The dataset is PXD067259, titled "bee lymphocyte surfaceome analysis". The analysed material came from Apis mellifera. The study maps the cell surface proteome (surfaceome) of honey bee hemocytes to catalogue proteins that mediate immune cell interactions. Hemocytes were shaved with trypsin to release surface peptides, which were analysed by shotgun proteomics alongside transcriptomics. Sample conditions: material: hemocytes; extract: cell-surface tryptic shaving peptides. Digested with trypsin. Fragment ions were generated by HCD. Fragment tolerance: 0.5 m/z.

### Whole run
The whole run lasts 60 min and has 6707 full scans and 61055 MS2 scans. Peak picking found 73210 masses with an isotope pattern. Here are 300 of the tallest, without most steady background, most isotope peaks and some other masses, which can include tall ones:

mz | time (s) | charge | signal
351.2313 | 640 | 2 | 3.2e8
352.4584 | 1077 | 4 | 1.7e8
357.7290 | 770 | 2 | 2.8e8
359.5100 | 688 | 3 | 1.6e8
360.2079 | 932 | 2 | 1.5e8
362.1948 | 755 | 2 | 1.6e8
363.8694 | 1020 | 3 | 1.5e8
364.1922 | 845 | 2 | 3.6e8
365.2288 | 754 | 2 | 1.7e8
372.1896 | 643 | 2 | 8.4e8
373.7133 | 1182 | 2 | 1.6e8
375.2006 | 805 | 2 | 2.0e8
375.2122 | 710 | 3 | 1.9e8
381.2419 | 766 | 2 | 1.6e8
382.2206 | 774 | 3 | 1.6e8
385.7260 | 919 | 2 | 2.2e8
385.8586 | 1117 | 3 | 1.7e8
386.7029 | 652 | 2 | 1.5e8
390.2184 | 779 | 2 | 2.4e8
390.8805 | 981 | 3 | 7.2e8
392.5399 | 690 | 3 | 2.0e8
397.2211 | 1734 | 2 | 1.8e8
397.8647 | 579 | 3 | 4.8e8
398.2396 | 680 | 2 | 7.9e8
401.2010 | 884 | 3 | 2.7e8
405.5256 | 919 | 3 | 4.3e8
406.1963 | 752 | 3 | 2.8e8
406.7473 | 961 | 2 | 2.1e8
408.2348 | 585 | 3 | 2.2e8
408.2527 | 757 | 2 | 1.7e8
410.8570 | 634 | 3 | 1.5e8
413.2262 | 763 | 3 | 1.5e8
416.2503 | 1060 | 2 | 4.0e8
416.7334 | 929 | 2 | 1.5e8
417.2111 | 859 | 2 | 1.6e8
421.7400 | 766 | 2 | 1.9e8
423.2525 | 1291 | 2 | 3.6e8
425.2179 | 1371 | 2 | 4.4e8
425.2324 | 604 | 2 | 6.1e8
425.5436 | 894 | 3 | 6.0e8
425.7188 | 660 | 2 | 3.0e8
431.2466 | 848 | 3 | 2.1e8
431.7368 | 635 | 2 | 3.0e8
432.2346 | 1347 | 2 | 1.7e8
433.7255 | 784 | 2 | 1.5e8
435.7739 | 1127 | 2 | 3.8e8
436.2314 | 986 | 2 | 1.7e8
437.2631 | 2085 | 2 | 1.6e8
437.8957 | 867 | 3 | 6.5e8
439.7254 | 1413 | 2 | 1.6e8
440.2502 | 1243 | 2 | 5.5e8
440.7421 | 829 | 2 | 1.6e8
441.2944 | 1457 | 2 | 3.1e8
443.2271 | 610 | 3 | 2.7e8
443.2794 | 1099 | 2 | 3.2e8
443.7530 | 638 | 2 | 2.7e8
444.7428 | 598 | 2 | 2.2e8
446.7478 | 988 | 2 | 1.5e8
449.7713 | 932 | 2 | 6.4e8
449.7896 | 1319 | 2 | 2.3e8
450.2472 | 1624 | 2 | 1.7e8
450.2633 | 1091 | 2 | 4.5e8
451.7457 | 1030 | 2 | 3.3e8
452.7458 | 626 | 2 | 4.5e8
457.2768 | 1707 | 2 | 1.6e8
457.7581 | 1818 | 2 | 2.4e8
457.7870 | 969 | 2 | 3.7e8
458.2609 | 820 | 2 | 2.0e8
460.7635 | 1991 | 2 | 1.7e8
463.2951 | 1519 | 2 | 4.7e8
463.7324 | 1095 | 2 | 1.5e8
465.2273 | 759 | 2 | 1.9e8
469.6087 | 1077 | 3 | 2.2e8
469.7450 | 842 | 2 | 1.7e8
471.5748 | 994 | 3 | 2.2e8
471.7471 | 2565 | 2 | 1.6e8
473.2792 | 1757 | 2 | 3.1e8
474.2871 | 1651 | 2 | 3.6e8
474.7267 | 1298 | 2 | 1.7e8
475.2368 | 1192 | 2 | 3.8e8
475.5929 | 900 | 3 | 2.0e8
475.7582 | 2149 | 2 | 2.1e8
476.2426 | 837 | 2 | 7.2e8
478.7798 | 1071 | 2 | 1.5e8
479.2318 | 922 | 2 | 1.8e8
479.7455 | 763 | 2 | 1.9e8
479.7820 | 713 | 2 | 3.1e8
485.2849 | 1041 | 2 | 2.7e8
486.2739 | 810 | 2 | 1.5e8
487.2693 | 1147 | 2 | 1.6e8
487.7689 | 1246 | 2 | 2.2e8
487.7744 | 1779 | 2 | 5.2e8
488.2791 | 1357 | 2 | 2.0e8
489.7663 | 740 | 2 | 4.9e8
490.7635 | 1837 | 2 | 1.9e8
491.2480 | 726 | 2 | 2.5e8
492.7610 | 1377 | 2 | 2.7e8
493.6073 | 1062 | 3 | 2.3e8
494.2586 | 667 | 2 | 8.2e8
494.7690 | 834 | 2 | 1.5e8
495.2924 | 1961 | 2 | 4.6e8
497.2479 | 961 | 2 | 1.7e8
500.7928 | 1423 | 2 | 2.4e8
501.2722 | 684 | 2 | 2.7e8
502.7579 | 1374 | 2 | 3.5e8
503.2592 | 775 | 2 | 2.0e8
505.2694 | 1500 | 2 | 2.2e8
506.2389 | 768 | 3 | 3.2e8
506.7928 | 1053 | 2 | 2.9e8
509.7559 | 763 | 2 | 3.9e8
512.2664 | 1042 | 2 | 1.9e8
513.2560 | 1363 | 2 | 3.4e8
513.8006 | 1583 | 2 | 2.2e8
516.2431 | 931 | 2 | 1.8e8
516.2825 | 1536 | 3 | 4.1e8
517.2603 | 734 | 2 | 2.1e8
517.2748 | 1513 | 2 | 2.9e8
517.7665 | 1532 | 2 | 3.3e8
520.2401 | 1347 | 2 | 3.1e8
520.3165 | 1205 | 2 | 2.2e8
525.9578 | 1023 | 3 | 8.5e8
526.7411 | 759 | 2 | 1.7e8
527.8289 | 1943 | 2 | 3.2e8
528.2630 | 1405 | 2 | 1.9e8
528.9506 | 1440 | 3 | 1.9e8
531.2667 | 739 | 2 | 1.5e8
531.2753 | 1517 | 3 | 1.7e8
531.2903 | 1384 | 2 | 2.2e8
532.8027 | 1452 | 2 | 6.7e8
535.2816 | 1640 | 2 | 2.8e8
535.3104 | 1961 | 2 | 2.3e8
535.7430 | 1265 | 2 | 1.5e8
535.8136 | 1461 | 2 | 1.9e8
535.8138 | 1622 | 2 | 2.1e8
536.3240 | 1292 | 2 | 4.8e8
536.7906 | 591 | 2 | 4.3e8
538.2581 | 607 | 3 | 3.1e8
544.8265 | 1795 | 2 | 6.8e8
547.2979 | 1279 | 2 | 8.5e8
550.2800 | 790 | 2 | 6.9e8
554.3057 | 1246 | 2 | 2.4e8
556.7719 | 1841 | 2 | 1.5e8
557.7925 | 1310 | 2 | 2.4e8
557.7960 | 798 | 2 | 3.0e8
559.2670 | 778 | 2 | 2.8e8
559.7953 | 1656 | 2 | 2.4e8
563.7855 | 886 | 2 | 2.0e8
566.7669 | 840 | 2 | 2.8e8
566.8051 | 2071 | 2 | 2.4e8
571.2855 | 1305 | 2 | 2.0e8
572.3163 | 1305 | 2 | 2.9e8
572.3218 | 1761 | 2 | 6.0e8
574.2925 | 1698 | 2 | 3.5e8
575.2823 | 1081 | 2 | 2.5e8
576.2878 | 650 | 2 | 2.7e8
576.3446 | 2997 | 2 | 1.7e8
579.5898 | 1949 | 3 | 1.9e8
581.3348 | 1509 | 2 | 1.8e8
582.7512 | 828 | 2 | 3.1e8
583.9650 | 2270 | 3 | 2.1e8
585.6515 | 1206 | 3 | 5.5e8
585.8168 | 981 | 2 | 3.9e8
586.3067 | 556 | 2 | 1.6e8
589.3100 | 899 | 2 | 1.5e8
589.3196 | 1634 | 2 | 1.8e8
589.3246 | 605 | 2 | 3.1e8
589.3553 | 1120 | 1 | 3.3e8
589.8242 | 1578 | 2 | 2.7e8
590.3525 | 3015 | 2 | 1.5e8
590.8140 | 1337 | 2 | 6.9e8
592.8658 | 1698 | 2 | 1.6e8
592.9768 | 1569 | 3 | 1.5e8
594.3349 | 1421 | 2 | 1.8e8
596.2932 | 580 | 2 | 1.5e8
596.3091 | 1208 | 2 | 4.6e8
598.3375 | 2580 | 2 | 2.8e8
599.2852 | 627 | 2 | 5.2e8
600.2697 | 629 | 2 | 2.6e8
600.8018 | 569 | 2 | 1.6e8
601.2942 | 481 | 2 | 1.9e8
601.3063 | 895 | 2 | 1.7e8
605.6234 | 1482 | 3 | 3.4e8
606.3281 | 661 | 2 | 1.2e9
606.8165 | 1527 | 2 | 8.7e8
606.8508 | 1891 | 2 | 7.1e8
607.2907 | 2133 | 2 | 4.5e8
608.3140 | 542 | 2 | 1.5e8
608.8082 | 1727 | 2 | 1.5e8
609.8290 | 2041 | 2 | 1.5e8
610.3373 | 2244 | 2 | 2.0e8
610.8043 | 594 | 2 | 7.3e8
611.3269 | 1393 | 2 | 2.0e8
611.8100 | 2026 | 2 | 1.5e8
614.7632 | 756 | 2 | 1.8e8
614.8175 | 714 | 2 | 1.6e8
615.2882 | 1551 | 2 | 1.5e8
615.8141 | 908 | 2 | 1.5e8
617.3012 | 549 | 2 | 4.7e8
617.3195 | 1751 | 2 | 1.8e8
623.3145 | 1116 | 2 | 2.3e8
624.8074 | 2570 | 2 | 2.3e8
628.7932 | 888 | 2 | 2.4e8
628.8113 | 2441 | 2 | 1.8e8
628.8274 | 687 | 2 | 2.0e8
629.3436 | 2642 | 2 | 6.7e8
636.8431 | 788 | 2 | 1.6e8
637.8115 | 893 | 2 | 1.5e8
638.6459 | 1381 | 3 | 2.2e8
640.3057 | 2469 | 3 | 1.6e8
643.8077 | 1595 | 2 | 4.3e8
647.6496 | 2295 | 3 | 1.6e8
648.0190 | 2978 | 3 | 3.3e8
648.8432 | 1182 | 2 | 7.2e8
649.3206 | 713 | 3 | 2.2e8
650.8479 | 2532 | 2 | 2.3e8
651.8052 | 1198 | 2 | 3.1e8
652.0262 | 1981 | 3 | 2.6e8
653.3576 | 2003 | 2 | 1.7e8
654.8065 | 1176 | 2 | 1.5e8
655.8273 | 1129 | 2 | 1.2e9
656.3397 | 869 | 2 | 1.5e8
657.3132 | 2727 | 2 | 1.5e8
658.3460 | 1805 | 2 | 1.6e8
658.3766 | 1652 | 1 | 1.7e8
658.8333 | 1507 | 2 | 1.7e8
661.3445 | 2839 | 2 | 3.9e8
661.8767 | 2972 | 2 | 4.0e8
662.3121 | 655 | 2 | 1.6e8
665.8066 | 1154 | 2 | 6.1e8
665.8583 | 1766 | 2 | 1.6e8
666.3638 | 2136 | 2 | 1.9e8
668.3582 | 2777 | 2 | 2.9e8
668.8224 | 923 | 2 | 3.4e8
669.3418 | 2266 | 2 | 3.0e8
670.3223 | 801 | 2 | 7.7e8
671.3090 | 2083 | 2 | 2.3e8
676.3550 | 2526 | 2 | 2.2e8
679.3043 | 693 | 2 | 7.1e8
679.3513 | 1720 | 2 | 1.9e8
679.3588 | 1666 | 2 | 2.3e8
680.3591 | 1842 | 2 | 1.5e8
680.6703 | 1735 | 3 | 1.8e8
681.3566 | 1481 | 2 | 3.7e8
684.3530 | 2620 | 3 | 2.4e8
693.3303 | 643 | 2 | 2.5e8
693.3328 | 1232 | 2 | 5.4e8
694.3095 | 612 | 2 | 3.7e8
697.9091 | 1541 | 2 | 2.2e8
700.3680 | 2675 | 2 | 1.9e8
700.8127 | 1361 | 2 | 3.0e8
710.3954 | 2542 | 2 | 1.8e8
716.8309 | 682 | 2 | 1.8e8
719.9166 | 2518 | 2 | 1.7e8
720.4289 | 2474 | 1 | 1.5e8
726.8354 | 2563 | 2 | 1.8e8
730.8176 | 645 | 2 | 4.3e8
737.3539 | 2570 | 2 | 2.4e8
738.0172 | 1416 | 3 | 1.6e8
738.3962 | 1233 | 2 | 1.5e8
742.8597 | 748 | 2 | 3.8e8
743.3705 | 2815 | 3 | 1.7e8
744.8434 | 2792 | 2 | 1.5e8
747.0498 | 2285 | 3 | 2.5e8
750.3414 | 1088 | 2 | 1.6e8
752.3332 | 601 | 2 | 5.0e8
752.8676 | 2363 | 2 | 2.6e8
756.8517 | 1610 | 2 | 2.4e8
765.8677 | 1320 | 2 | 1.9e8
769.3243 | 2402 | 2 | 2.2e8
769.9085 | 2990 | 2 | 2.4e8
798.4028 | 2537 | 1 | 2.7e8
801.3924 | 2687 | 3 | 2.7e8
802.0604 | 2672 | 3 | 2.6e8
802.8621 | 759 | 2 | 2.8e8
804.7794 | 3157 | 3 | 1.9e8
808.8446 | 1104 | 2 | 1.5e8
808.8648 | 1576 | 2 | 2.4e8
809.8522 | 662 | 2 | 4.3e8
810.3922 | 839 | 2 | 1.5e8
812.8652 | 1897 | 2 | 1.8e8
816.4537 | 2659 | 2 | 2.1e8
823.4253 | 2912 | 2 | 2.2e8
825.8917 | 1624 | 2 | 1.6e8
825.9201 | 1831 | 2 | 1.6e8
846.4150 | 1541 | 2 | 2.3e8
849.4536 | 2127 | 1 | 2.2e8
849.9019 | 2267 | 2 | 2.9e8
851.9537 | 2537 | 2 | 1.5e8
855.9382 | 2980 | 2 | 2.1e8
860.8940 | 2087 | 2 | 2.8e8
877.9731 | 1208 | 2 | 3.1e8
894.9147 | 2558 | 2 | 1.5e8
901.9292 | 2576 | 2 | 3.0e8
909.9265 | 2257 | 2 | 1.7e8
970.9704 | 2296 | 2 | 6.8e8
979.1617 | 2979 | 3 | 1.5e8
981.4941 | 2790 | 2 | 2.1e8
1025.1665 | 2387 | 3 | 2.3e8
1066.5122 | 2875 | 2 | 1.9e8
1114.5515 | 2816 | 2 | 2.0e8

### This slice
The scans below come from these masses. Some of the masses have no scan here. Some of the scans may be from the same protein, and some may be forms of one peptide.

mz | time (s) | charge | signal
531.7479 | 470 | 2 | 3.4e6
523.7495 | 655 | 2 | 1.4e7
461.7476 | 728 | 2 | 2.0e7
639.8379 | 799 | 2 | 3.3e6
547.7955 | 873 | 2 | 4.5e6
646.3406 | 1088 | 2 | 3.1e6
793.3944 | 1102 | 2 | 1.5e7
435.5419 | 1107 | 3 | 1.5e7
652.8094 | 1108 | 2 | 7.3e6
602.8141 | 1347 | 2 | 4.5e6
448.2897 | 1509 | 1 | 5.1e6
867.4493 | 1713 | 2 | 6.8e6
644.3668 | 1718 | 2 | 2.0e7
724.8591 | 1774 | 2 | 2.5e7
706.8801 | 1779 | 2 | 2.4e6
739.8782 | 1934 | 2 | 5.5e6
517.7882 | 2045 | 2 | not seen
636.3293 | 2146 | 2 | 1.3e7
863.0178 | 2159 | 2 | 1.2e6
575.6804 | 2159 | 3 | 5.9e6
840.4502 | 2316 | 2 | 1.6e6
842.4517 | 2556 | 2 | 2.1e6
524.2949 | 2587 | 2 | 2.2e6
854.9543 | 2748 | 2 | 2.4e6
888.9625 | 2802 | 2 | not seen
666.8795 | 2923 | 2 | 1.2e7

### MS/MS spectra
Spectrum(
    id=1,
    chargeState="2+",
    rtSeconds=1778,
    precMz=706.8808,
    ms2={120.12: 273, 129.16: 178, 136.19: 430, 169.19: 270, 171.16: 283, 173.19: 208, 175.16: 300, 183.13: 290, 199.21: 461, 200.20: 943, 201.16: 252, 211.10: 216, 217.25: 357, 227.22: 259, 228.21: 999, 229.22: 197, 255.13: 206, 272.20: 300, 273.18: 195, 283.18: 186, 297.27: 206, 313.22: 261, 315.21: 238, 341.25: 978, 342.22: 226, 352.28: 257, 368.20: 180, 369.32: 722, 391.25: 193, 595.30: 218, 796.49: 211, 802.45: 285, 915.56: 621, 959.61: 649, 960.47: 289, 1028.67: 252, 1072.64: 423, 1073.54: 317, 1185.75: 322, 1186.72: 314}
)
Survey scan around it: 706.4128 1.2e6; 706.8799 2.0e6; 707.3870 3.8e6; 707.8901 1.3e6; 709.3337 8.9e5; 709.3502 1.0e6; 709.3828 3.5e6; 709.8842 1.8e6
Putative peptide: NLLIYNSPEPPR
Conf.: confident
Protein: Lipase (LOC552588, A0A7M7MQW5)
Fragment assignments: 136.19 immonium Y, 175.16 y1+, 200.20 a2+, 211.10 b2-NH3+, 228.21 b2+, 255.13 y2-NH3+, 272.20 y2+, 313.22 a3+, 341.25 b3+, 352.28 y3-NH3+, 369.32 y3+, 595.30 y5+, 796.49 y7+, 915.56 b8+, 959.61 y8+, 960.47 y8+ iso1, 1072.64 y9+, 1073.54 y9+ iso1, 1185.75 y10+

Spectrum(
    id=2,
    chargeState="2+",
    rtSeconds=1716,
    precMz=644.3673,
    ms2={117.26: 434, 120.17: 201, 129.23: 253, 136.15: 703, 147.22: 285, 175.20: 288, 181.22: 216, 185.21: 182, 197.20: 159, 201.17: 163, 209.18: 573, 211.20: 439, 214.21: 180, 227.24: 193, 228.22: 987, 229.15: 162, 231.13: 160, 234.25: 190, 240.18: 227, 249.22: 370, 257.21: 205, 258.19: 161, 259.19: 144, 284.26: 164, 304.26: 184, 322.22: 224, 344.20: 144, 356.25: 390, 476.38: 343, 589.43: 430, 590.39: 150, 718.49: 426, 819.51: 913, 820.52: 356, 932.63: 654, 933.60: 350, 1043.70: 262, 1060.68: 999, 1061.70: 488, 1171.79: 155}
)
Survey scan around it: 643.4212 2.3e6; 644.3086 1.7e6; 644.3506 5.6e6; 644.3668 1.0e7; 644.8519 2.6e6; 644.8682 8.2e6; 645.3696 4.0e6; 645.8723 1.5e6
Putative peptide: VQQLTELSLTR
Conf.: confident
Protein: Tumor suppressor candidate 3 (LOC412141, A0A7M7R8C2)
Fragment assignments: 175.20 y1+, 211.20 b2-NH3+, 228.22 b2+, 356.25 b3+, 476.38 y4+, 589.43 y5+, 590.39 y5+ iso1, 718.49 y6+, 819.51 y7+, 820.52 y7+ iso1, 932.63 y8+, 933.60 y8+ iso1, 1043.70 y9-NH3+, 1060.68 y9+, 1061.70 y9+ iso1, 1171.79 y10-NH3+

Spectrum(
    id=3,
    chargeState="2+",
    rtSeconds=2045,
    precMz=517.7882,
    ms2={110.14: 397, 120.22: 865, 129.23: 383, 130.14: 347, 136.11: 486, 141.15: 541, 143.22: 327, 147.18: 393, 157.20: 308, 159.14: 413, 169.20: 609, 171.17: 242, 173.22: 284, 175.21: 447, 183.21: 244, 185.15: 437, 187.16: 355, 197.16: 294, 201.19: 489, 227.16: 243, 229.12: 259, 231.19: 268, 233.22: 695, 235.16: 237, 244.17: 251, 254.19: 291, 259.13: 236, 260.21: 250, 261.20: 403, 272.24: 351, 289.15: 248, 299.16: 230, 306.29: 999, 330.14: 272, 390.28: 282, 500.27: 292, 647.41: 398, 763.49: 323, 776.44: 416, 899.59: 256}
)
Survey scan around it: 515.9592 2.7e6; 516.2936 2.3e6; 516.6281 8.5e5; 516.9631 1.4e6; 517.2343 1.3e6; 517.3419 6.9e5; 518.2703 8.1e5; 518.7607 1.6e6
Putative peptide: no confident match

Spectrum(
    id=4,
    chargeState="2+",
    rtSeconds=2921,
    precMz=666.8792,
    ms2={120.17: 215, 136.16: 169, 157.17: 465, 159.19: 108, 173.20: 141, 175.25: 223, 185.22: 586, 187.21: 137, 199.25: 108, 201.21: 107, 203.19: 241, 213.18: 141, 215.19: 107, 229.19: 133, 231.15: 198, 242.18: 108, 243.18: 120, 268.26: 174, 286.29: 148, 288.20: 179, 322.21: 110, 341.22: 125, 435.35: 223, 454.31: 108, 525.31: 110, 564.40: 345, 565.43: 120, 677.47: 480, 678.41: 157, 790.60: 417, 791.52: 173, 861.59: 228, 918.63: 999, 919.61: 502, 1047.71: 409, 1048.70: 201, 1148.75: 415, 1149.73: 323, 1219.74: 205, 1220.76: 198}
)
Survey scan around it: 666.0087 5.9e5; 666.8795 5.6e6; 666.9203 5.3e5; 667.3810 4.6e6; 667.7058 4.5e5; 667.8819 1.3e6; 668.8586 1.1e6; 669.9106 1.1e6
Putative peptide: IATEGALIELFR
Conf.: confident
Protein: Facilitated trehalose transporter Tret1 isoform X1 (Tret1, A0A7M7LPV3)
Fragment assignments: 120.17 immonium F, 157.17 a2+, 175.25 y1+, 185.22 b2+, 268.26 b3-H2O+, 286.29 b3+, 322.21 y2+, 435.35 y3+, 454.31 b5-H2O+, 525.31 b6-H2O+, 564.40 y4+, 565.43 y4+ iso1, 677.47 y5+, 678.41 y5+ iso1, 790.60 y6+, 791.52 y6+ iso1, 861.59 y7+, 918.63 y8+, 919.61 y8+ iso1, 1047.71 y9+, 1048.70 y9+ iso1, 1148.75 y10+, 1149.73 y10+ iso1, 1219.74 y11+, 1220.76 y11+ iso1

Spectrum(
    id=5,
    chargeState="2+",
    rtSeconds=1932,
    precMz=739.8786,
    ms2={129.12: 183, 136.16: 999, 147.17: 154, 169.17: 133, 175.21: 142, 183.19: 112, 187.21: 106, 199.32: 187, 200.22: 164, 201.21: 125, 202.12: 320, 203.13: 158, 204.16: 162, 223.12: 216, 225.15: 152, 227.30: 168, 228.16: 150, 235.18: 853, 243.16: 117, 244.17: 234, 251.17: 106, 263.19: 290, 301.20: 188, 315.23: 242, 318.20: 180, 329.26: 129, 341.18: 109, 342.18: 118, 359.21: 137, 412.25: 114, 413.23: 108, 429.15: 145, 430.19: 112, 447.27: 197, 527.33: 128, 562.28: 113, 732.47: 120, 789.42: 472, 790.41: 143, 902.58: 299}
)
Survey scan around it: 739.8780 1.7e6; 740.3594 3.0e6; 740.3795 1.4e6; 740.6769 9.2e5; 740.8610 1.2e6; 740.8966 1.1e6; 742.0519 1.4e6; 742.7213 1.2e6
Putative peptide: YVSNILGGLDENGK
Conf.: confident
Protein: Proteasome subunit beta type-1 (411695, A0A7M7R821)
Fragment assignments: 129.12 y1-H2O+, 147.17 y1+, 204.16 y2+, 235.18 a2+, 263.19 b2+, 301.20 y3-NH3+, 318.20 y3+, 447.27 y4+ or b4-NH3+, 562.28 y5+, 732.47 y7+, 789.42 y8+, 790.41 y8+ iso1, 902.58 y9+

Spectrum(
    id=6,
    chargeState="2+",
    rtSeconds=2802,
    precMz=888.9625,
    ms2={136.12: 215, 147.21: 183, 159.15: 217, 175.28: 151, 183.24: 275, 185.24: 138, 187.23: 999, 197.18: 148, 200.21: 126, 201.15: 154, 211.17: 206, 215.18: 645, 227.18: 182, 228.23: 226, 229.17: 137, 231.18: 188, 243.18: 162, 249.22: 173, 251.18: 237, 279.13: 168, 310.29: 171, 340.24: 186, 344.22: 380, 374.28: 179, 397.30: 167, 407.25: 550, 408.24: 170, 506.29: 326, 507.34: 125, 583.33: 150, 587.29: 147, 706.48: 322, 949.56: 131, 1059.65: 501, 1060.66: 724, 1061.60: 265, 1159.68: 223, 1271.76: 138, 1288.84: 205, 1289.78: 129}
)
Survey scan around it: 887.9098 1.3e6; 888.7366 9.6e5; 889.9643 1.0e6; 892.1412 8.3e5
Putative peptide: DYQVIVPEFVPVSER
Conf.: fairly confident
Protein: REST corepressor 3 isoform X1 (409119, A0A7M7R3A5)
Fragment assignments: 136.12 immonium Y, 175.28 y1+, 251.18 a2+, 279.13 b2+, 374.28 y3-NH3+, 407.25 b3+, 408.24 b3+ iso1, 506.29 b4+, 507.34 b4+ iso1, 587.29 y5+, 1059.65 y9+, 1271.76 y11+

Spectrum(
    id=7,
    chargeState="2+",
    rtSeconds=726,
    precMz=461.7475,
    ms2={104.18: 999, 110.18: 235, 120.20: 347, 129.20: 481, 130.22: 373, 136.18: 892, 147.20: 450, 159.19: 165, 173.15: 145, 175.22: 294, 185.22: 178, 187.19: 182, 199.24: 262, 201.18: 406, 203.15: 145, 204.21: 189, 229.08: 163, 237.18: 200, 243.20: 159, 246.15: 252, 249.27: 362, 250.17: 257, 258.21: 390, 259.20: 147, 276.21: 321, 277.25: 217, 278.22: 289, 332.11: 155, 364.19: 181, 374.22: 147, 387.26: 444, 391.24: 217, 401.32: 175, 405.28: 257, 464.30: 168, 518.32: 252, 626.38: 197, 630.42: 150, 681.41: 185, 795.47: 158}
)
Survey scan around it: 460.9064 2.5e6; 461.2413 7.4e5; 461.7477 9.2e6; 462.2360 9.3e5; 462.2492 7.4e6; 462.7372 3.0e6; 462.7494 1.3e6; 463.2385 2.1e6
Putative peptide: EYILQEK
Conf.: tentative
Protein: Uncharacterized protein LOC412510 (LOC412510, A0A7M7SQJ5), if the peptide is right
Fragment assignments: 129.20 y1-H2O+, 136.18 immonium Y, 147.20 y1+, 276.21 y2+, 630.42 y5+

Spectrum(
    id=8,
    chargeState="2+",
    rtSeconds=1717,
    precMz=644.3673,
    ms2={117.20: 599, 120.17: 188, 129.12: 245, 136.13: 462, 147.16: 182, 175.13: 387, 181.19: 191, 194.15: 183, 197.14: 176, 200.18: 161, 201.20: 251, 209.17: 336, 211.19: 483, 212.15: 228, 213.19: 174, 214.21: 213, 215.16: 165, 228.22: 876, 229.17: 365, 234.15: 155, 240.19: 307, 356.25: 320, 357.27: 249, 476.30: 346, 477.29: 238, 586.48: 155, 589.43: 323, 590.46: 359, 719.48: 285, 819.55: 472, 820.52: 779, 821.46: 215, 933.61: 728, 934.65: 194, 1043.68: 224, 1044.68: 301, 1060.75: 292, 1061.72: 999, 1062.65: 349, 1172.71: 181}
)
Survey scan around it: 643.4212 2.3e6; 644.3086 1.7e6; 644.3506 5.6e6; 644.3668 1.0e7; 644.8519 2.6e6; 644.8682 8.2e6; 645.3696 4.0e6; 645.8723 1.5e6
The same precursor as scan 2 and at about the same time. Shared peaks include scan 2's b2+, b3+, y1+, y4+, y5+, y7+ and y9+.
Putative peptide: VQQLTELSLTR
Conf.: confident
Protein: Tumor suppressor candidate 3 (LOC412141, A0A7M7R8C2)
Fragment assignments: 175.13 y1+, 200.18 a2+, 211.19 b2-NH3+, 228.22 b2+, 356.25 b3+, 476.30 y4+, 589.43 y5+, 819.55 y7+, 1043.68 y9-NH3+, 1060.75 y9+

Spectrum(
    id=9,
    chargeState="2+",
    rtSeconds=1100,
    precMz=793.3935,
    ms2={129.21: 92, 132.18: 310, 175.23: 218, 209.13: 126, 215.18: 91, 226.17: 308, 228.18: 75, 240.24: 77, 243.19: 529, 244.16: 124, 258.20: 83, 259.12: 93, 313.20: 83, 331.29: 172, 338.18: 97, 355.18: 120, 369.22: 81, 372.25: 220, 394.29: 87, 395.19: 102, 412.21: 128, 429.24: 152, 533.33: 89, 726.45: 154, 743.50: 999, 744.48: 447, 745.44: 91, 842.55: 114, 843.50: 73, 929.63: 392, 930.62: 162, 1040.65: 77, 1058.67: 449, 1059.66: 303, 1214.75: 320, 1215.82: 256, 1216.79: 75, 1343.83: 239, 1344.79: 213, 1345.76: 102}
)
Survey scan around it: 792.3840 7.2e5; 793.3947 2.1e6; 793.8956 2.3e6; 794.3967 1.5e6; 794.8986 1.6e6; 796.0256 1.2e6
Putative peptide: NQEGVESVPLTQER
Conf.: confident
Protein: Proteasome subunit beta type-1 (411695, A0A7M7R821)
Fragment assignments: 175.23 y1+, 215.18 a2+, 226.17 b2-NH3+, 243.19 b2+, 355.18 b3-NH3+, 372.25 b3+, 412.21 b4-NH3+, 429.24 b4+, 533.33 y4+, 726.45 b7-H2O+ or y6-NH3+, 743.50 y6+, 842.55 y7+, 843.50 b8+, 929.63 y8+, 930.62 y8+ iso1, 1040.65 y9-H2O+, 1058.67 y9+, 1059.66 y9+ iso1, 1214.75 y11+, 1215.82 y11+ iso1, 1343.83 y12+, 1344.79 y12+ iso1

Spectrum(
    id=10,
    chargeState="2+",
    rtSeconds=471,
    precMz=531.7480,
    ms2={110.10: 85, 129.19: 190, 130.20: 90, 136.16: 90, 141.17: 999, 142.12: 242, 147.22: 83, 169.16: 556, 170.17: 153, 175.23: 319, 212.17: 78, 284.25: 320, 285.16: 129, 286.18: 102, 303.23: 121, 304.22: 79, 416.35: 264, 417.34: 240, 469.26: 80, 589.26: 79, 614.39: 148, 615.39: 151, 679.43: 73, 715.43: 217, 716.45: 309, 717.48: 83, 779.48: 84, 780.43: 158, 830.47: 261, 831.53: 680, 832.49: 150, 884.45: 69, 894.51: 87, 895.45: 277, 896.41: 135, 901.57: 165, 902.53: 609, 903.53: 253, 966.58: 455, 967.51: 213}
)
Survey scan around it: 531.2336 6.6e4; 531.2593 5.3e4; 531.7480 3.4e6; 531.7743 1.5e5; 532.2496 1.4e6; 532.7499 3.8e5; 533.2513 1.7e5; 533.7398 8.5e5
Putative peptide: PADTM[Oxidation]DIQR
Conf.: confident
Protein: Tumor suppressor candidate 3 (LOC412141, A0A7M7R8C2)
Fragment assignments: 141.17 a2+, 169.16 b2+, 175.23 y1+, 284.25 b3+, 303.23 y2+, 416.35 y3+, 779.48 y6+, 894.51 y7+

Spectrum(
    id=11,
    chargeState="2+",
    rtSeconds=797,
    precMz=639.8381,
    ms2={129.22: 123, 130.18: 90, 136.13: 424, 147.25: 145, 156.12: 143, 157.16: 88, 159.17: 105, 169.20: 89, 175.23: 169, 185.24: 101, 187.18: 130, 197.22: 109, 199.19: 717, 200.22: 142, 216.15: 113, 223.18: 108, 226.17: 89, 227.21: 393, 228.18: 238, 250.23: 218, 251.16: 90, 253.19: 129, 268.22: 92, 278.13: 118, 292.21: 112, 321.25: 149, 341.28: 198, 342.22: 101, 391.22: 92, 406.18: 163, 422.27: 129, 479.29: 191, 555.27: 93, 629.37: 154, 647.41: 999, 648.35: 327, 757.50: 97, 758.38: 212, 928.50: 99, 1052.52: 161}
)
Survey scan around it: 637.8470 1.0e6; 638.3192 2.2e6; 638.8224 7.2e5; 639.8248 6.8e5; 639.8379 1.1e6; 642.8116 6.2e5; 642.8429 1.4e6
Putative peptide: ILNYQPAGTSSK
Conf.: confident
Protein: Lipase (LOC552588, A0A7M7MQW5)
Fragment assignments: 129.22 y1-H2O+, 136.13 immonium Y, 147.25 y1+, 199.19 a2+, 216.15 y2-H2O+, 227.21 b2+, 321.25 y3+, 341.28 b3+, 422.27 y4+, 479.29 y5+, 629.37 y7-H2O+, 647.41 y7+, 648.35 y7+ iso1, 758.38 y8-NH3+, 1052.52 y10+

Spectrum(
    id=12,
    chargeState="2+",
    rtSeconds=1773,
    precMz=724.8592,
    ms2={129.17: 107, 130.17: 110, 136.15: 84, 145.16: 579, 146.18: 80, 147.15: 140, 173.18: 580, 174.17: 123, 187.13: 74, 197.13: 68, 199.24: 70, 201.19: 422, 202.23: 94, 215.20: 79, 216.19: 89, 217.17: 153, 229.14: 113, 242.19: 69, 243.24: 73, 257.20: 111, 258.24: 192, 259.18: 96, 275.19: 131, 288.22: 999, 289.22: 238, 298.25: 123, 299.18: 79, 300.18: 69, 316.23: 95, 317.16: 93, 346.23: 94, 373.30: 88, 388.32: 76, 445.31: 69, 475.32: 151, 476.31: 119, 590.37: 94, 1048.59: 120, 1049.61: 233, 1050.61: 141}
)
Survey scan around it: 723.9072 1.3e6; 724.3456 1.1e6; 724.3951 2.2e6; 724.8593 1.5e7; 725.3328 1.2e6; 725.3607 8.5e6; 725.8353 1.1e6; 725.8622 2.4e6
Putative peptide: TADISEELDSIQK
Conf.: confident
Protein: Facilitated trehalose transporter Tret1 isoform X1 (Tret1, A0A7M7LPV3)
Fragment assignments: 129.17 y1-H2O+, 130.17 y1-NH3+, 145.16 a2+, 147.15 y1+, 173.18 b2+, 257.20 y2-H2O+, 258.24 y2-NH3+, 275.19 y2+, 288.22 b3+, 373.30 a4+, 388.32 y3+, 475.32 y4+, 590.37 y5+, 1048.59 y9+

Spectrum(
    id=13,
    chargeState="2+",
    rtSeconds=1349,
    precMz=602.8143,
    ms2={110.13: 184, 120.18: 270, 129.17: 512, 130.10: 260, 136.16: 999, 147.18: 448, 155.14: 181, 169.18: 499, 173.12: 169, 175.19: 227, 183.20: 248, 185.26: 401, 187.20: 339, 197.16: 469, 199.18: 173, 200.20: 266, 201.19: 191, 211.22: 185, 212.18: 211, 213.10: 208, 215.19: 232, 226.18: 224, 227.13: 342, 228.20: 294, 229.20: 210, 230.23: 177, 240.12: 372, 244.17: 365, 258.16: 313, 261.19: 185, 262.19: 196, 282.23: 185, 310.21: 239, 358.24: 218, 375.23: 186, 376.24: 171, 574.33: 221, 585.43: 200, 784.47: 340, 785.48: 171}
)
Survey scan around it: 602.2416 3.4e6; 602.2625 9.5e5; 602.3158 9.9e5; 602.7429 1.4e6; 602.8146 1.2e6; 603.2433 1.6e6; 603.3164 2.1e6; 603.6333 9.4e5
Putative peptide: EQYPLANIEK
Conf.: tentative
Runners-up: KVNEELTENK isolated at M+1 (doubtful)
Another sequence also explains some of the peaks.
Protein: Large ribosomal subunit protein uL29m (413774, A0A7M7R6V6), if the peptide is right
Fragment assignments, assuming the first: 129.17 y1-H2O+, 136.16 immonium Y, 147.18 y1+, 240.12 b2-H2O+, 258.16 b2+, 574.33 y5+, 784.47 y7+, 785.48 y7+ iso1

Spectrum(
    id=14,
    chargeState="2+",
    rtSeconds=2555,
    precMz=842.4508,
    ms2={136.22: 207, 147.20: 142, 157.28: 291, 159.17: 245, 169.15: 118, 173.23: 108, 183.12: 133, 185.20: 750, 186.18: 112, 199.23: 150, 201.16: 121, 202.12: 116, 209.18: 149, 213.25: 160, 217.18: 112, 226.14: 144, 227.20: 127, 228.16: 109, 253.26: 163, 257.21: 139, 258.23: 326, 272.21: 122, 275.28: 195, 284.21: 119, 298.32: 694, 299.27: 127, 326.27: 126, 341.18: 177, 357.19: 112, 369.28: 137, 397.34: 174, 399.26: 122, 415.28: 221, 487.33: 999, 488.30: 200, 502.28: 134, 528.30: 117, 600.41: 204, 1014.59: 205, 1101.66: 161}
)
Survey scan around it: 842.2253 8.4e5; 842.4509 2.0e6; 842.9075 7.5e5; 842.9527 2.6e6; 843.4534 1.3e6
Putative peptide: ALLVWSPTTDIPDQK
Conf.: confident
Protein: REST corepressor 3 isoform X1 (409119, A0A7M7R3A5)
Fragment assignments: 147.20 y1+, 157.28 a2+, 159.17 immonium W, 185.20 b2+, 257.21 y2-H2O+, 258.23 y2-NH3+, 275.28 y2+, 298.32 b3+, 369.28 a4+, 397.34 b4+, 487.33 y4+, 488.30 y4+ iso1, 600.41 y5+, 1014.59 y9+, 1101.66 y10+

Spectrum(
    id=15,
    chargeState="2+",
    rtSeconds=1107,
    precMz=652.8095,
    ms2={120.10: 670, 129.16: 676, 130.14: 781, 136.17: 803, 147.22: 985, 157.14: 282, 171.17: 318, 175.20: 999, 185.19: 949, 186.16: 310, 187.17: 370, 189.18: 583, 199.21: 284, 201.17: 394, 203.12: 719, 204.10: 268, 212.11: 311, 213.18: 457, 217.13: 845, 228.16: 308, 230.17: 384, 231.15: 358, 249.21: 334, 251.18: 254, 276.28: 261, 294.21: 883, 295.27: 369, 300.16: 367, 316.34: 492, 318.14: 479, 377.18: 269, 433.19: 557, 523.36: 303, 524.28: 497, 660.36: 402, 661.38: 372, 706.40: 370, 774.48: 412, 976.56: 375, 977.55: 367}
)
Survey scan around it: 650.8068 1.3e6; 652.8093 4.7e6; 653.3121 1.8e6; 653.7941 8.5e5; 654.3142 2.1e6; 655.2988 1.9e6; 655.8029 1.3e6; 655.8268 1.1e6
Putative peptide: DSDDVLHTQFK
Conf.: confident
Protein: Facilitated trehalose transporter Tret1 isoform X1 (Tret1, A0A7M7LPV3)
Fragment assignments: 120.10 immonium F, 129.16 y1-H2O+, 147.22 y1+, 175.20 a2+, 203.12 b2+, 276.28 y2-H2O+, 294.21 y2+, 300.16 b3-H2O+, 318.14 b3+, 433.19 b4+, 523.36 y4+, 660.36 y5+

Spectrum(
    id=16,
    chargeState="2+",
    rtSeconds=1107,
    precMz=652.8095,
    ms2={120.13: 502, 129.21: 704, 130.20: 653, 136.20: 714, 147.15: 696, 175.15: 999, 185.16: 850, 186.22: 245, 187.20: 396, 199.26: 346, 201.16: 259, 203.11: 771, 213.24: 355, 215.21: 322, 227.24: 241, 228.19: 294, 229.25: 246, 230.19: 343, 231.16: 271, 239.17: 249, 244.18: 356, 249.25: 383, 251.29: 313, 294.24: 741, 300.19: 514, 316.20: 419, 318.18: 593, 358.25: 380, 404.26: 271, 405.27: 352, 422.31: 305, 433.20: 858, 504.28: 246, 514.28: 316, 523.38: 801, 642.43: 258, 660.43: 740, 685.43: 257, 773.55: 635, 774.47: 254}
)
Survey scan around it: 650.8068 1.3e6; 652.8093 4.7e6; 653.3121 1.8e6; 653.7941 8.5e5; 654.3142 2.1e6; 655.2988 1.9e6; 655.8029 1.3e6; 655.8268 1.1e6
Same precursor as scan 15 and at about the same time. Recurring here: scan 15's b2+, b3+, b4+, y1+, y2+, y4+ and y5+.
Putative peptide: DSDDVLHTQFK
Conf.: confident
Protein: Facilitated trehalose transporter Tret1 isoform X1 (Tret1, A0A7M7LPV3)
Fragment assignments: 120.13 immonium F, 129.21 y1-H2O+, 147.15 y1+, 175.15 a2+, 185.16 b2-H2O+, 203.11 b2+, 294.24 y2+, 300.19 b3-H2O+, 318.18 b3+, 404.26 y3-H2O+, 422.31 y3+, 433.20 b4+, 504.28 a5+, 514.28 b5-H2O+, 523.38 y4+, 642.43 y5-H2O+, 660.43 y5+, 773.55 y6+, 774.47 y6+ iso1

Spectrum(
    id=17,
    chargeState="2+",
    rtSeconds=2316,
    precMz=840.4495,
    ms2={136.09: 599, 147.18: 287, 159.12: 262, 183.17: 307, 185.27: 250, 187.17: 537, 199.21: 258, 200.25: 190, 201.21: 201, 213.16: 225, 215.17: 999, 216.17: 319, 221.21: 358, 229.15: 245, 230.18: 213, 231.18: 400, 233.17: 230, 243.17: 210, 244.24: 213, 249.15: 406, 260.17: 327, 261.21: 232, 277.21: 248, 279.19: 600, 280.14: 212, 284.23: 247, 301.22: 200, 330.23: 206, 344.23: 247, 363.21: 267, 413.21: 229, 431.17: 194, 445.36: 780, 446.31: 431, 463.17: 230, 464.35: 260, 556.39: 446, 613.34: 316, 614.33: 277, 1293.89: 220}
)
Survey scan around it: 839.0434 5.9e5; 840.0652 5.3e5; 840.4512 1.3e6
Putative peptide: not identified

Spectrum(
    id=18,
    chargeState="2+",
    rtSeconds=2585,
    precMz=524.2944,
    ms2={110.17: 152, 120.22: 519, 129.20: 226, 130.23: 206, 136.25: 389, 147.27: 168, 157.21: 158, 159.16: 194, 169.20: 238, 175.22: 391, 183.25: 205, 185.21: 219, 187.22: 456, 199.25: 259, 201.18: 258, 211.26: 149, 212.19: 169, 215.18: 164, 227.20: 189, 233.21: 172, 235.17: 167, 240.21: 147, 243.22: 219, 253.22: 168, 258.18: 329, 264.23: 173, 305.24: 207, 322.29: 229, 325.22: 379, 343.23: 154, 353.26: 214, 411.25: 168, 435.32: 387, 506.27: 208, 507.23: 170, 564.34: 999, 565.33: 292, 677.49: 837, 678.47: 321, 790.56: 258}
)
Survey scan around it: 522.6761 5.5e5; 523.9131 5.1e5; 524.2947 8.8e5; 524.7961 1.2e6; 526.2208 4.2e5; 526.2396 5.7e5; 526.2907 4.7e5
Relative to scan 4, this peptide measures about 285.17 Da lighter. Recurring here: scan 4's y1+, y2+, y3+, y4+, y5+ and y6+.
Putative peptide: EGALIELFR
Conf.: confident
Protein: Facilitated trehalose transporter Tret1 isoform X1 (Tret1, A0A7M7LPV3)
Fragment assignments: 120.22 immonium F, 157.21 y1-H2O+, 159.16 a2+, 169.20 b2-H2O+, 175.22 y1+, 187.22 b2+, 240.21 b3-H2O+, 258.18 b3+, 305.24 y2-NH3+, 322.29 y2+, 343.23 a4+, 353.26 b4-H2O+, 435.32 y3+, 564.34 y4+, 565.33 y4+ iso1, 677.49 y5+, 678.47 y5+ iso1, 790.56 y6+

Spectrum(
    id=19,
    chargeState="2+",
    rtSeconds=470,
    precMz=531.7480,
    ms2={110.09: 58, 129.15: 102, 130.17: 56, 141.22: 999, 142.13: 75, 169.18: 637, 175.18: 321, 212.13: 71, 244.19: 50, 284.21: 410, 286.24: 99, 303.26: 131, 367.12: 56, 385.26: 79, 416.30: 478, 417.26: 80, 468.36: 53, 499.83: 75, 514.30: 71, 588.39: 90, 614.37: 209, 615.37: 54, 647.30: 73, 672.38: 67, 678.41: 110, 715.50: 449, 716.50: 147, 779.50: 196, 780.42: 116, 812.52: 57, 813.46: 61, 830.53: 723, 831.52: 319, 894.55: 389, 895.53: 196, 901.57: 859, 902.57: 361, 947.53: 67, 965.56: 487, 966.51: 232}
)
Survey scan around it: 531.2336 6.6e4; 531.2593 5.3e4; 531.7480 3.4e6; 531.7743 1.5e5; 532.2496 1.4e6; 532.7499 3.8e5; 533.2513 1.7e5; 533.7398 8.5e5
The same precursor as scan 10 and at about the same time. Shared peaks include that scan's b2+, b3+, y1+, y2+, y3+, y6+ and y7+.
Putative peptide: PADTM[Oxidation]DIQR
Conf.: confident
Protein: Tumor suppressor candidate 3 (LOC412141, A0A7M7R8C2)
Fragment assignments: 141.22 a2+, 169.18 b2+, 175.18 y1+, 284.21 b3+, 286.24 y2-NH3+, 303.26 y2+, 367.12 b4-H2O+, 385.26 b4+, 416.30 y3+, 417.26 y3+ iso1, 647.30 b6+, 678.41 y5+, 779.50 y6+, 780.42 y6+ iso1, 894.55 y7+, 895.53 y7+ iso1, 947.53 y8-H2O+, 965.56 y8+, 966.51 y8+ iso1

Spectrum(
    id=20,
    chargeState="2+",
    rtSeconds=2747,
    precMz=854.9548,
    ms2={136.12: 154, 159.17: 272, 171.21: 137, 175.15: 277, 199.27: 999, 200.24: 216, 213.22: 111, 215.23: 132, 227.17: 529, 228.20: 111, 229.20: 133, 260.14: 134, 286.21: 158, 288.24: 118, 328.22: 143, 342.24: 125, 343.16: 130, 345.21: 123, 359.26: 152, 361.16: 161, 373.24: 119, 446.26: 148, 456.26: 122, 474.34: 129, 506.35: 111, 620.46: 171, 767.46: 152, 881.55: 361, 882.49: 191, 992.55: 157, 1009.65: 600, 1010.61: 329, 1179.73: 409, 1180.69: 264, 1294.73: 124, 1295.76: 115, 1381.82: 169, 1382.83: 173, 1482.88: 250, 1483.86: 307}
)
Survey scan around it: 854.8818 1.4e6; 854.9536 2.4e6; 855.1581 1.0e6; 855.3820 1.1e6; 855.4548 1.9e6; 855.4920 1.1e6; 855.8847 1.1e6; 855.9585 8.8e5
Putative peptide: IITSDGIQNFNFALR
Conf.: confident
Protein: Proteasome subunit beta type-1 (411695, A0A7M7R821)
Fragment assignments: 175.15 y1+, 199.27 a2+, 227.17 b2+, 288.24 y2+, 328.22 b3+, 342.24 y3-NH3+, 359.26 y3+, 506.35 y4+, 620.46 y5+, 767.46 y6+, 881.55 y7+, 882.49 y7+ iso1, 992.55 y8-NH3+, 1009.65 y8+, 1010.61 y8+ iso1, 1179.73 y10+, 1180.69 y10+ iso1, 1294.73 y11+, 1295.76 y11+ iso1, 1381.82 y12+, 1382.83 y12+ iso1, 1482.88 y13+

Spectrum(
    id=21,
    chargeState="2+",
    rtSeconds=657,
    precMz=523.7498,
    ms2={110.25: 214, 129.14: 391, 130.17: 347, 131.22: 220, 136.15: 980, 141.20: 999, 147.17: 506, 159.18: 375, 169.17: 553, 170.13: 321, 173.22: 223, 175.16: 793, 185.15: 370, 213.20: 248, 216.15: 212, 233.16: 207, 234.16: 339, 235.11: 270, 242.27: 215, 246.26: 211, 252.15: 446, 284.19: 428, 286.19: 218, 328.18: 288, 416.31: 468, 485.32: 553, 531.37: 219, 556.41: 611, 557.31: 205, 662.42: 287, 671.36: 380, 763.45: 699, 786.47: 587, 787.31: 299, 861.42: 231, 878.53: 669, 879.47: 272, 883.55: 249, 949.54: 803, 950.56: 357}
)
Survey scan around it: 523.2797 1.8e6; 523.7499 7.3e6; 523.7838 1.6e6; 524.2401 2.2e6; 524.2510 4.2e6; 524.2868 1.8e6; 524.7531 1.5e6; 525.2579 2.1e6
Relative to scan 10, this peptide measures about 16.00 Da lighter. Recurring here: that scan's b2+, b3+, y1+ and y3+. Moved by the same mass: that scan's y6+ to 763.45, y7+ to 878.53.
Putative peptide: PADTMDIQR
Conf.: confident
Protein: Tumor suppressor candidate 3 (LOC412141, A0A7M7R8C2)
Fragment assignments: 141.20 a2+, 169.17 b2+, 175.16 y1+, 284.19 b3+, 286.19 y2-NH3+, 416.31 y3+, 531.37 y4+, 662.42 y5+, 763.45 y6+, 861.42 y7-NH3+, 878.53 y7+, 879.47 y7+ iso1, 949.54 y8+, 950.56 y8+ iso1

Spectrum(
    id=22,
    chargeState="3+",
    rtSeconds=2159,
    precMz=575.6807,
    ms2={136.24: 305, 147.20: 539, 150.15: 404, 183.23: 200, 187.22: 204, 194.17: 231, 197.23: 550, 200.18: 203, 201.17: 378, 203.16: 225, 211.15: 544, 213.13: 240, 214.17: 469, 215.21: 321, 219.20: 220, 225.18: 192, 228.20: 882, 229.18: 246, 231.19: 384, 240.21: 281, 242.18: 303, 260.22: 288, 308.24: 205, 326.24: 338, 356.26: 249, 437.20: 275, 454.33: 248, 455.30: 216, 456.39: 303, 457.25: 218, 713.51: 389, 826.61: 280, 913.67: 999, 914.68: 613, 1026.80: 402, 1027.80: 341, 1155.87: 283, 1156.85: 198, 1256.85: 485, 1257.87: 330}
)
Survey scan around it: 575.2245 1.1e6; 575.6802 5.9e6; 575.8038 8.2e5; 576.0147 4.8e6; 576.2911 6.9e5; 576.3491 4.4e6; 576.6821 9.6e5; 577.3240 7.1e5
Relative to scan 2, this peptide measures about 437.30 Da heavier. Shared peaks include that scan's b2+ and b3+. Shifted by that mass: that scan's y4+ to 913.67 (y8+ here), y5+ to 1026.80 (y9+ here), y6+ to 1155.87 (y10+ here), y7+ to 1256.85 (y11+ here).
Putative peptide: VQQLTELSLTRPVIK
Conf.: confident
Protein: Tumor suppressor candidate 3 (LOC412141, A0A7M7R8C2)
Fragment assignments: 147.20 y1+, 200.18 a2+, 211.15 b2-NH3+, 228.20 b2+, 242.18 y2-H2O+, 260.22 y2+, 356.26 b3+, 456.39 y4+, 713.51 y6+, 826.61 y7+, 913.67 y8+, 914.68 y8+ iso1, 1026.80 y9+, 1155.87 y10+, 1156.85 y10+ iso1, 1256.85 y11+, 1257.87 y11+ iso1

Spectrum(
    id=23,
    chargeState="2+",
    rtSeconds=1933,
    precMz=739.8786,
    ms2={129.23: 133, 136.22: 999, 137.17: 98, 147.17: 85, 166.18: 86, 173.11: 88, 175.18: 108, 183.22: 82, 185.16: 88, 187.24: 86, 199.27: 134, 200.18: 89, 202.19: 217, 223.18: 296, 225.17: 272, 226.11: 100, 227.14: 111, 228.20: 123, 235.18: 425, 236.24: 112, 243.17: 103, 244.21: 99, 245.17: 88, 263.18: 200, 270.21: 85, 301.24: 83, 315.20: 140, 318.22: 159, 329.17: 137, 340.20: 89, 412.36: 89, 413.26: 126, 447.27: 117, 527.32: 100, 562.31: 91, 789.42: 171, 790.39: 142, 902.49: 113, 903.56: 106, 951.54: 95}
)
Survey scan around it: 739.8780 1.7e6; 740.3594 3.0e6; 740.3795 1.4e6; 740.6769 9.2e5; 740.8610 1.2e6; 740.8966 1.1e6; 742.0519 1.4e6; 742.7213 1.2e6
The same precursor as scan 5 and at about the same time. Recurring here: scan 5's b2+, y1+, y3+, y5+, y8+ and y9+.
Putative peptide: YVSNILGGLDENGK
Conf.: confident
Protein: Proteasome subunit beta type-1 (411695, A0A7M7R821)
Fragment assignments: 129.23 y1-H2O+, 147.17 y1+, 235.18 a2+, 263.18 b2+, 318.22 y3+, 447.27 y4+, 562.31 y5+, 789.42 y8+, 902.49 y9+

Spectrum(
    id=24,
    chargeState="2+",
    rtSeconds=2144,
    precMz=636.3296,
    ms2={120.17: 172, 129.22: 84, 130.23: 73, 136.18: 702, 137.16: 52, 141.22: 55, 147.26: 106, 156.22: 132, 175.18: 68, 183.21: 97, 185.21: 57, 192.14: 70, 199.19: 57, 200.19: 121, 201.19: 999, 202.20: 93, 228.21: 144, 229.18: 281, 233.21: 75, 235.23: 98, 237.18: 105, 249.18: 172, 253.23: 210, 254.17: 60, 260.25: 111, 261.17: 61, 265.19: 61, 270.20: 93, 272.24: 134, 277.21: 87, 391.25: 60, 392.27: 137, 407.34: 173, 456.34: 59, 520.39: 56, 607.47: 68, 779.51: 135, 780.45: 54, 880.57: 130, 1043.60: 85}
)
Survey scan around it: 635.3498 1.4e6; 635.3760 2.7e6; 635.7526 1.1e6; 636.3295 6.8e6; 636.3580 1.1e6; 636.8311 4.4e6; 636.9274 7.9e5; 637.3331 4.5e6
Putative peptide: DIYTGDSIFIK
Conf.: confident
Protein: Proteasome subunit beta type-1 (411695, A0A7M7R821)
Fragment assignments: 120.17 immonium F, 129.22 y1-H2O+, 136.18 immonium Y, 147.26 y1+, 201.19 a2+, 229.18 b2+, 260.25 y2+, 392.27 b3+, 407.34 y3+, 520.39 y4+, 607.47 y5+, 779.51 y7+, 780.45 y7+ iso1, 880.57 y8+, 1043.60 y9+

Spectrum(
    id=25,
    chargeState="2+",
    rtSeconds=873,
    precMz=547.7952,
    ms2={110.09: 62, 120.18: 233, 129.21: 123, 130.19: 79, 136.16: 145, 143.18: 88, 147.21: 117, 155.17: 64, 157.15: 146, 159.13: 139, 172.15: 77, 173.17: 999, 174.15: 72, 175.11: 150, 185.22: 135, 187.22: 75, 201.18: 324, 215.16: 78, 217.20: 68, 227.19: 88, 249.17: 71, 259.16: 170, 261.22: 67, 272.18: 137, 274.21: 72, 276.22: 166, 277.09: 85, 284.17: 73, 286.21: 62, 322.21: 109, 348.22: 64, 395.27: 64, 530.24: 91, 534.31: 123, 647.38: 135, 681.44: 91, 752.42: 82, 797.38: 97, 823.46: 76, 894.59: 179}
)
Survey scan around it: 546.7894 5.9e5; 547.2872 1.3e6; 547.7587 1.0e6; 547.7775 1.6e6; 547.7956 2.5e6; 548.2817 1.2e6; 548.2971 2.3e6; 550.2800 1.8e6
Putative peptide: SIAAATNATFK
Conf.: confident
Protein: Zinc finger protein 260 isoform X1 (409573, A0A7M7LLY8)
Fragment assignments: 120.18 immonium F, 129.21 y1-H2O+, 147.21 y1+, 173.17 a2+, 201.18 b2+, 272.18 b3+, 276.22 y2-H2O+, 395.27 y3+, 681.44 y6+, 752.42 y7+, 823.46 y8+, 894.59 y9+

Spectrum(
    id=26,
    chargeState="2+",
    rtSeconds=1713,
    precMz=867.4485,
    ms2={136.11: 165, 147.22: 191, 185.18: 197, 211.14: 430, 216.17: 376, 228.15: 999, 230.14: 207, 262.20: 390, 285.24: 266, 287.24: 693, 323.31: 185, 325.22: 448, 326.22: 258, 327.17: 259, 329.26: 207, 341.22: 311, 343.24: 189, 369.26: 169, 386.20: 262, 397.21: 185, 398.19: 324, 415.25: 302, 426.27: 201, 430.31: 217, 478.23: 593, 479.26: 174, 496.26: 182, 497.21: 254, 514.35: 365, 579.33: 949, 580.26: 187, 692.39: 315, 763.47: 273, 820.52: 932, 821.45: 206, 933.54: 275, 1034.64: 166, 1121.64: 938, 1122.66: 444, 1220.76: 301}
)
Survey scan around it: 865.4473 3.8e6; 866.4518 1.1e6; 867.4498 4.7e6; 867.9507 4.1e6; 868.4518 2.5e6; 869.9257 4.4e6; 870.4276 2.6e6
Putative peptide: VQTNAVSTIGAITTDDK
Conf.: confident
Protein: Zinc finger protein 260 isoform X1 (409573, A0A7M7LLY8)
Fragment assignments: 147.22 y1+, 211.14 b2-NH3+, 228.15 b2+, 262.20 y2+, 329.26 b3+, 415.25 a4+, 426.27 b4-NH3+, 478.23 y4+, 479.26 y4+ iso1, 496.26 b5-H2O+, 497.21 b5-NH3+, 514.35 b5+, 579.33 y5+, 580.26 y5+ iso1, 692.39 y6+, 763.47 y7+, 820.52 y8+, 821.45 y8+ iso1, 933.54 y9+, 1034.64 y10+, 1121.64 y11+, 1122.66 y11+ iso1, 1220.76 y12+

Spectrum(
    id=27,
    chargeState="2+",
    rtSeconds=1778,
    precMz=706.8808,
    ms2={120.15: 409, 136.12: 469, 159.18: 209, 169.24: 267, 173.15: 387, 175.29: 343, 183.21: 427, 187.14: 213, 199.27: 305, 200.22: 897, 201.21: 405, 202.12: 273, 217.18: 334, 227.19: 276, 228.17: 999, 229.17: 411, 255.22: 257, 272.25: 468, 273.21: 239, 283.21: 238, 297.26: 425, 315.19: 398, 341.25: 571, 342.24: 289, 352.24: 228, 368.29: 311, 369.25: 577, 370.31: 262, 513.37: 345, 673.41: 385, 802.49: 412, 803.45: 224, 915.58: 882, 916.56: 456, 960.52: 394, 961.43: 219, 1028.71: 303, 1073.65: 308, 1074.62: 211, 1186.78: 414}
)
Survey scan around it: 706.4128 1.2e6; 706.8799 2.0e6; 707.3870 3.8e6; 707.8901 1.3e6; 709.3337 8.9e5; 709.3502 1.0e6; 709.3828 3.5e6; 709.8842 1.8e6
The same precursor as scan 1 and at about the same time. The peaks in common include that scan's b2+, b3+, b8+, y1+, y2+ and y3+.
Putative peptide: NLLIYNSPEPPR
Conf.: confident
Protein: Lipase (LOC552588, A0A7M7MQW5)
Fragment assignments: 136.12 immonium Y, 175.29 y1+, 200.22 a2+, 228.17 b2+, 255.22 y2-NH3+, 272.25 y2+, 341.25 b3+, 352.24 y3-NH3+, 369.25 y3+, 915.58 b8+, 916.56 b8+ iso1

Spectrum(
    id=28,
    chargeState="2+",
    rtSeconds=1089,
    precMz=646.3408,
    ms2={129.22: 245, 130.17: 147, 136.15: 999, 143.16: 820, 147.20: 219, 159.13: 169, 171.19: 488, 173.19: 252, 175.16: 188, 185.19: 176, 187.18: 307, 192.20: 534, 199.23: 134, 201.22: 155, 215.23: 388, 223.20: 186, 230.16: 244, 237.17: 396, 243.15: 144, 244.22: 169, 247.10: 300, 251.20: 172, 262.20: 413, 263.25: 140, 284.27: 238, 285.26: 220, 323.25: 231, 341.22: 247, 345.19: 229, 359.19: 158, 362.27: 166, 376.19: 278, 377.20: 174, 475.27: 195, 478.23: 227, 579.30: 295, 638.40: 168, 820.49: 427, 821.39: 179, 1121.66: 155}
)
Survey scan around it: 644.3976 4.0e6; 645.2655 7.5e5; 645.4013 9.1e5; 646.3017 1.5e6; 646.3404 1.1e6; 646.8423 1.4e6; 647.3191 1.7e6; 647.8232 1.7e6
Against scan 26, this peptide measures about 442.22 Da lighter. The peaks in common include that scan's y1+, y2+, y4+, y5+, y8+ and y11+.
Putative peptide: AVSTIGAITTDDK
Conf.: confident
Protein: Zinc finger protein 260 isoform X1 (409573, A0A7M7LLY8)
Fragment assignments: 129.22 y1-H2O+, 143.16 a2+, 147.20 y1+, 171.19 b2+, 230.16 a3+, 244.22 y2-H2O+, 262.20 y2+, 341.22 b4-H2O+, 359.19 b4+ or y3-H2O+, 377.20 y3+, 478.23 y4+, 579.30 y5+, 820.49 y8+, 821.39 y8+ iso1, 1121.66 y11+

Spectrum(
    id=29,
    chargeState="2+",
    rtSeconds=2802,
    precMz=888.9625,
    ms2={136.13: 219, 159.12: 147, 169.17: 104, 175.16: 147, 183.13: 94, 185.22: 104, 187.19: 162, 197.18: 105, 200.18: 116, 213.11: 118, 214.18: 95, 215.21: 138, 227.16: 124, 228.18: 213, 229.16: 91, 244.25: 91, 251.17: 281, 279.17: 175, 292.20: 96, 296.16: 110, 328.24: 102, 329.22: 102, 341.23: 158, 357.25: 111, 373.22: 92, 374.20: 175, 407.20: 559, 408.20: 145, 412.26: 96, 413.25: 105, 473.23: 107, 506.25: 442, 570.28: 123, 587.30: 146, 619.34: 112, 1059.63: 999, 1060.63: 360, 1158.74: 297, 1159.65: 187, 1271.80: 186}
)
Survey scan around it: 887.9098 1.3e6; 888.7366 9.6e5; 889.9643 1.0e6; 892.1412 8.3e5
The same precursor as scan 6 and at about the same time. The peaks in common include scan 6's b2+, b3+, b4+, y1+, y5+, y9+ and y11+.
Putative peptide: DYQVIVPEFVPVSER
Conf.: confident
Protein: REST corepressor 3 isoform X1 (409119, A0A7M7R3A5)
Fragment assignments: 136.13 immonium Y, 175.16 y1+, 251.17 a2+, 279.17 b2+, 373.22 y3-H2O+, 374.20 y3-NH3+, 407.20 b3+, 408.20 b3+ iso1, 473.23 y4-NH3+, 506.25 b4+, 570.28 y5-NH3+, 587.30 y5+, 619.34 b5+, 1059.63 y9+, 1060.63 y9+ iso1, 1158.74 y10+, 1159.65 y10+ iso1, 1271.80 y11+

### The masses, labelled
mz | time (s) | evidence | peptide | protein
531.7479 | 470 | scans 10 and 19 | PADTM[Oxidation]DIQR | Tumor suppressor candidate 3 (A0A7M7R8C2)
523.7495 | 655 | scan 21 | PADTMDIQR | Tumor suppressor candidate 3 (A0A7M7R8C2)
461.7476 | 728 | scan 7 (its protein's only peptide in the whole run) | EYILQEK (uncertain) | Uncharacterized protein LOC412510 (A0A7M7SQJ5), if the peptide is right (rests on one peptide)
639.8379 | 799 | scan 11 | ILNYQPAGTSSK | Lipase (A0A7M7MQW5)
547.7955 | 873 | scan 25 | SIAAATNATFK | Zinc finger protein 260 isoform X1 (A0A7M7LLY8)
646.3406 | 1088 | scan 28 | AVSTIGAITTDDK | Zinc finger protein 260 isoform X1 (A0A7M7LLY8)
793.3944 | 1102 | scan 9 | NQEGVESVPLTQER | Proteasome subunit beta type-1 (A0A7M7R821)
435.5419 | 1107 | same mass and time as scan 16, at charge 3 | DSDDVLHTQFK | Tret1
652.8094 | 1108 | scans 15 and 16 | DSDDVLHTQFK | Tret1
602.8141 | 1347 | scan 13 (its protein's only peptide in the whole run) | EQYPLANIEK (only a guess) | Large ribosomal subunit protein uL29m (A0A7M7R6V6), if the peptide is right (rests on one peptide)
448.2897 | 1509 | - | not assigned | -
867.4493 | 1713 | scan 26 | VQTNAVSTIGAITTDDK | Zinc finger protein 260 isoform X1 (A0A7M7LLY8)
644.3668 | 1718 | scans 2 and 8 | VQQLTELSLTR | Tumor suppressor candidate 3 (A0A7M7R8C2)
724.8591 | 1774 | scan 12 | TADISEELDSIQK | Tret1
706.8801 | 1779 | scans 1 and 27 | NLLIYNSPEPPR | Lipase (A0A7M7MQW5)
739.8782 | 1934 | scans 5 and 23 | YVSNILGGLDENGK | Proteasome subunit beta type-1 (A0A7M7R821)
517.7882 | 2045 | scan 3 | not assigned | -
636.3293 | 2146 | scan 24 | DIYTGDSIFIK | Proteasome subunit beta type-1 (A0A7M7R821)
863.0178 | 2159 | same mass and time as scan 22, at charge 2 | VQQLTELSLTRPVIK | Tumor suppressor candidate 3 (A0A7M7R8C2)
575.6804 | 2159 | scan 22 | VQQLTELSLTRPVIK | Tumor suppressor candidate 3 (A0A7M7R8C2)
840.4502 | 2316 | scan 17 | not assigned | -
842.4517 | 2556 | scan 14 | ALLVWSPTTDIPDQK | REST corepressor 3 isoform X1 (A0A7M7R3A5)
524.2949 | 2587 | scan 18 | EGALIELFR | Tret1
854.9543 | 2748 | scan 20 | IITSDGIQNFNFALR | Proteasome subunit beta type-1 (A0A7M7R821)
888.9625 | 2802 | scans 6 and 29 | DYQVIVPEFVPVSER | REST corepressor 3 isoform X1 (A0A7M7R3A5)
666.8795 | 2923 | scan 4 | IATEGALIELFR | Tret1

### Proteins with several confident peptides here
- Scans 1, 11 and 27: 2 peptides of Lipase (LOC552588, A0A7M7MQW5). These scans cover residues 283-294 and 318-329 of its 406 residues.
- Scans 2, 8, 10, 19, 21 and 22: 3 peptides of Tumor suppressor candidate 3 (LOC412141, A0A7M7R8C2). These scans cover residues 40-54 and 149-157 of its 333 residues.
- Scans 4, 12, 15, 16 and 18: 4 peptides of Facilitated trehalose transporter Tret1 isoform X1 (Tret1, A0A7M7LPV3). These scans cover residues 159-169, 384-396 and 404-415 of its 641 residues.
- Scans 5, 9, 20, 23 and 24: 4 peptides of Proteasome subunit beta type-1 (411695, A0A7M7R821). These scans cover residues 128-141, 180-193 and 209-234 of its 236 residues.
- Scans 6, 14 and 29: 2 peptides of REST corepressor 3 isoform X1 (409119, A0A7M7R3A5). These scans cover residues 45-59 and 68-82 of its 472 residues.
- Scans 25, 26 and 28: 3 peptides of Zinc finger protein 260 isoform X1 (409573, A0A7M7LLY8). These scans cover residues 129-145 and 165-175 of its 593 residues.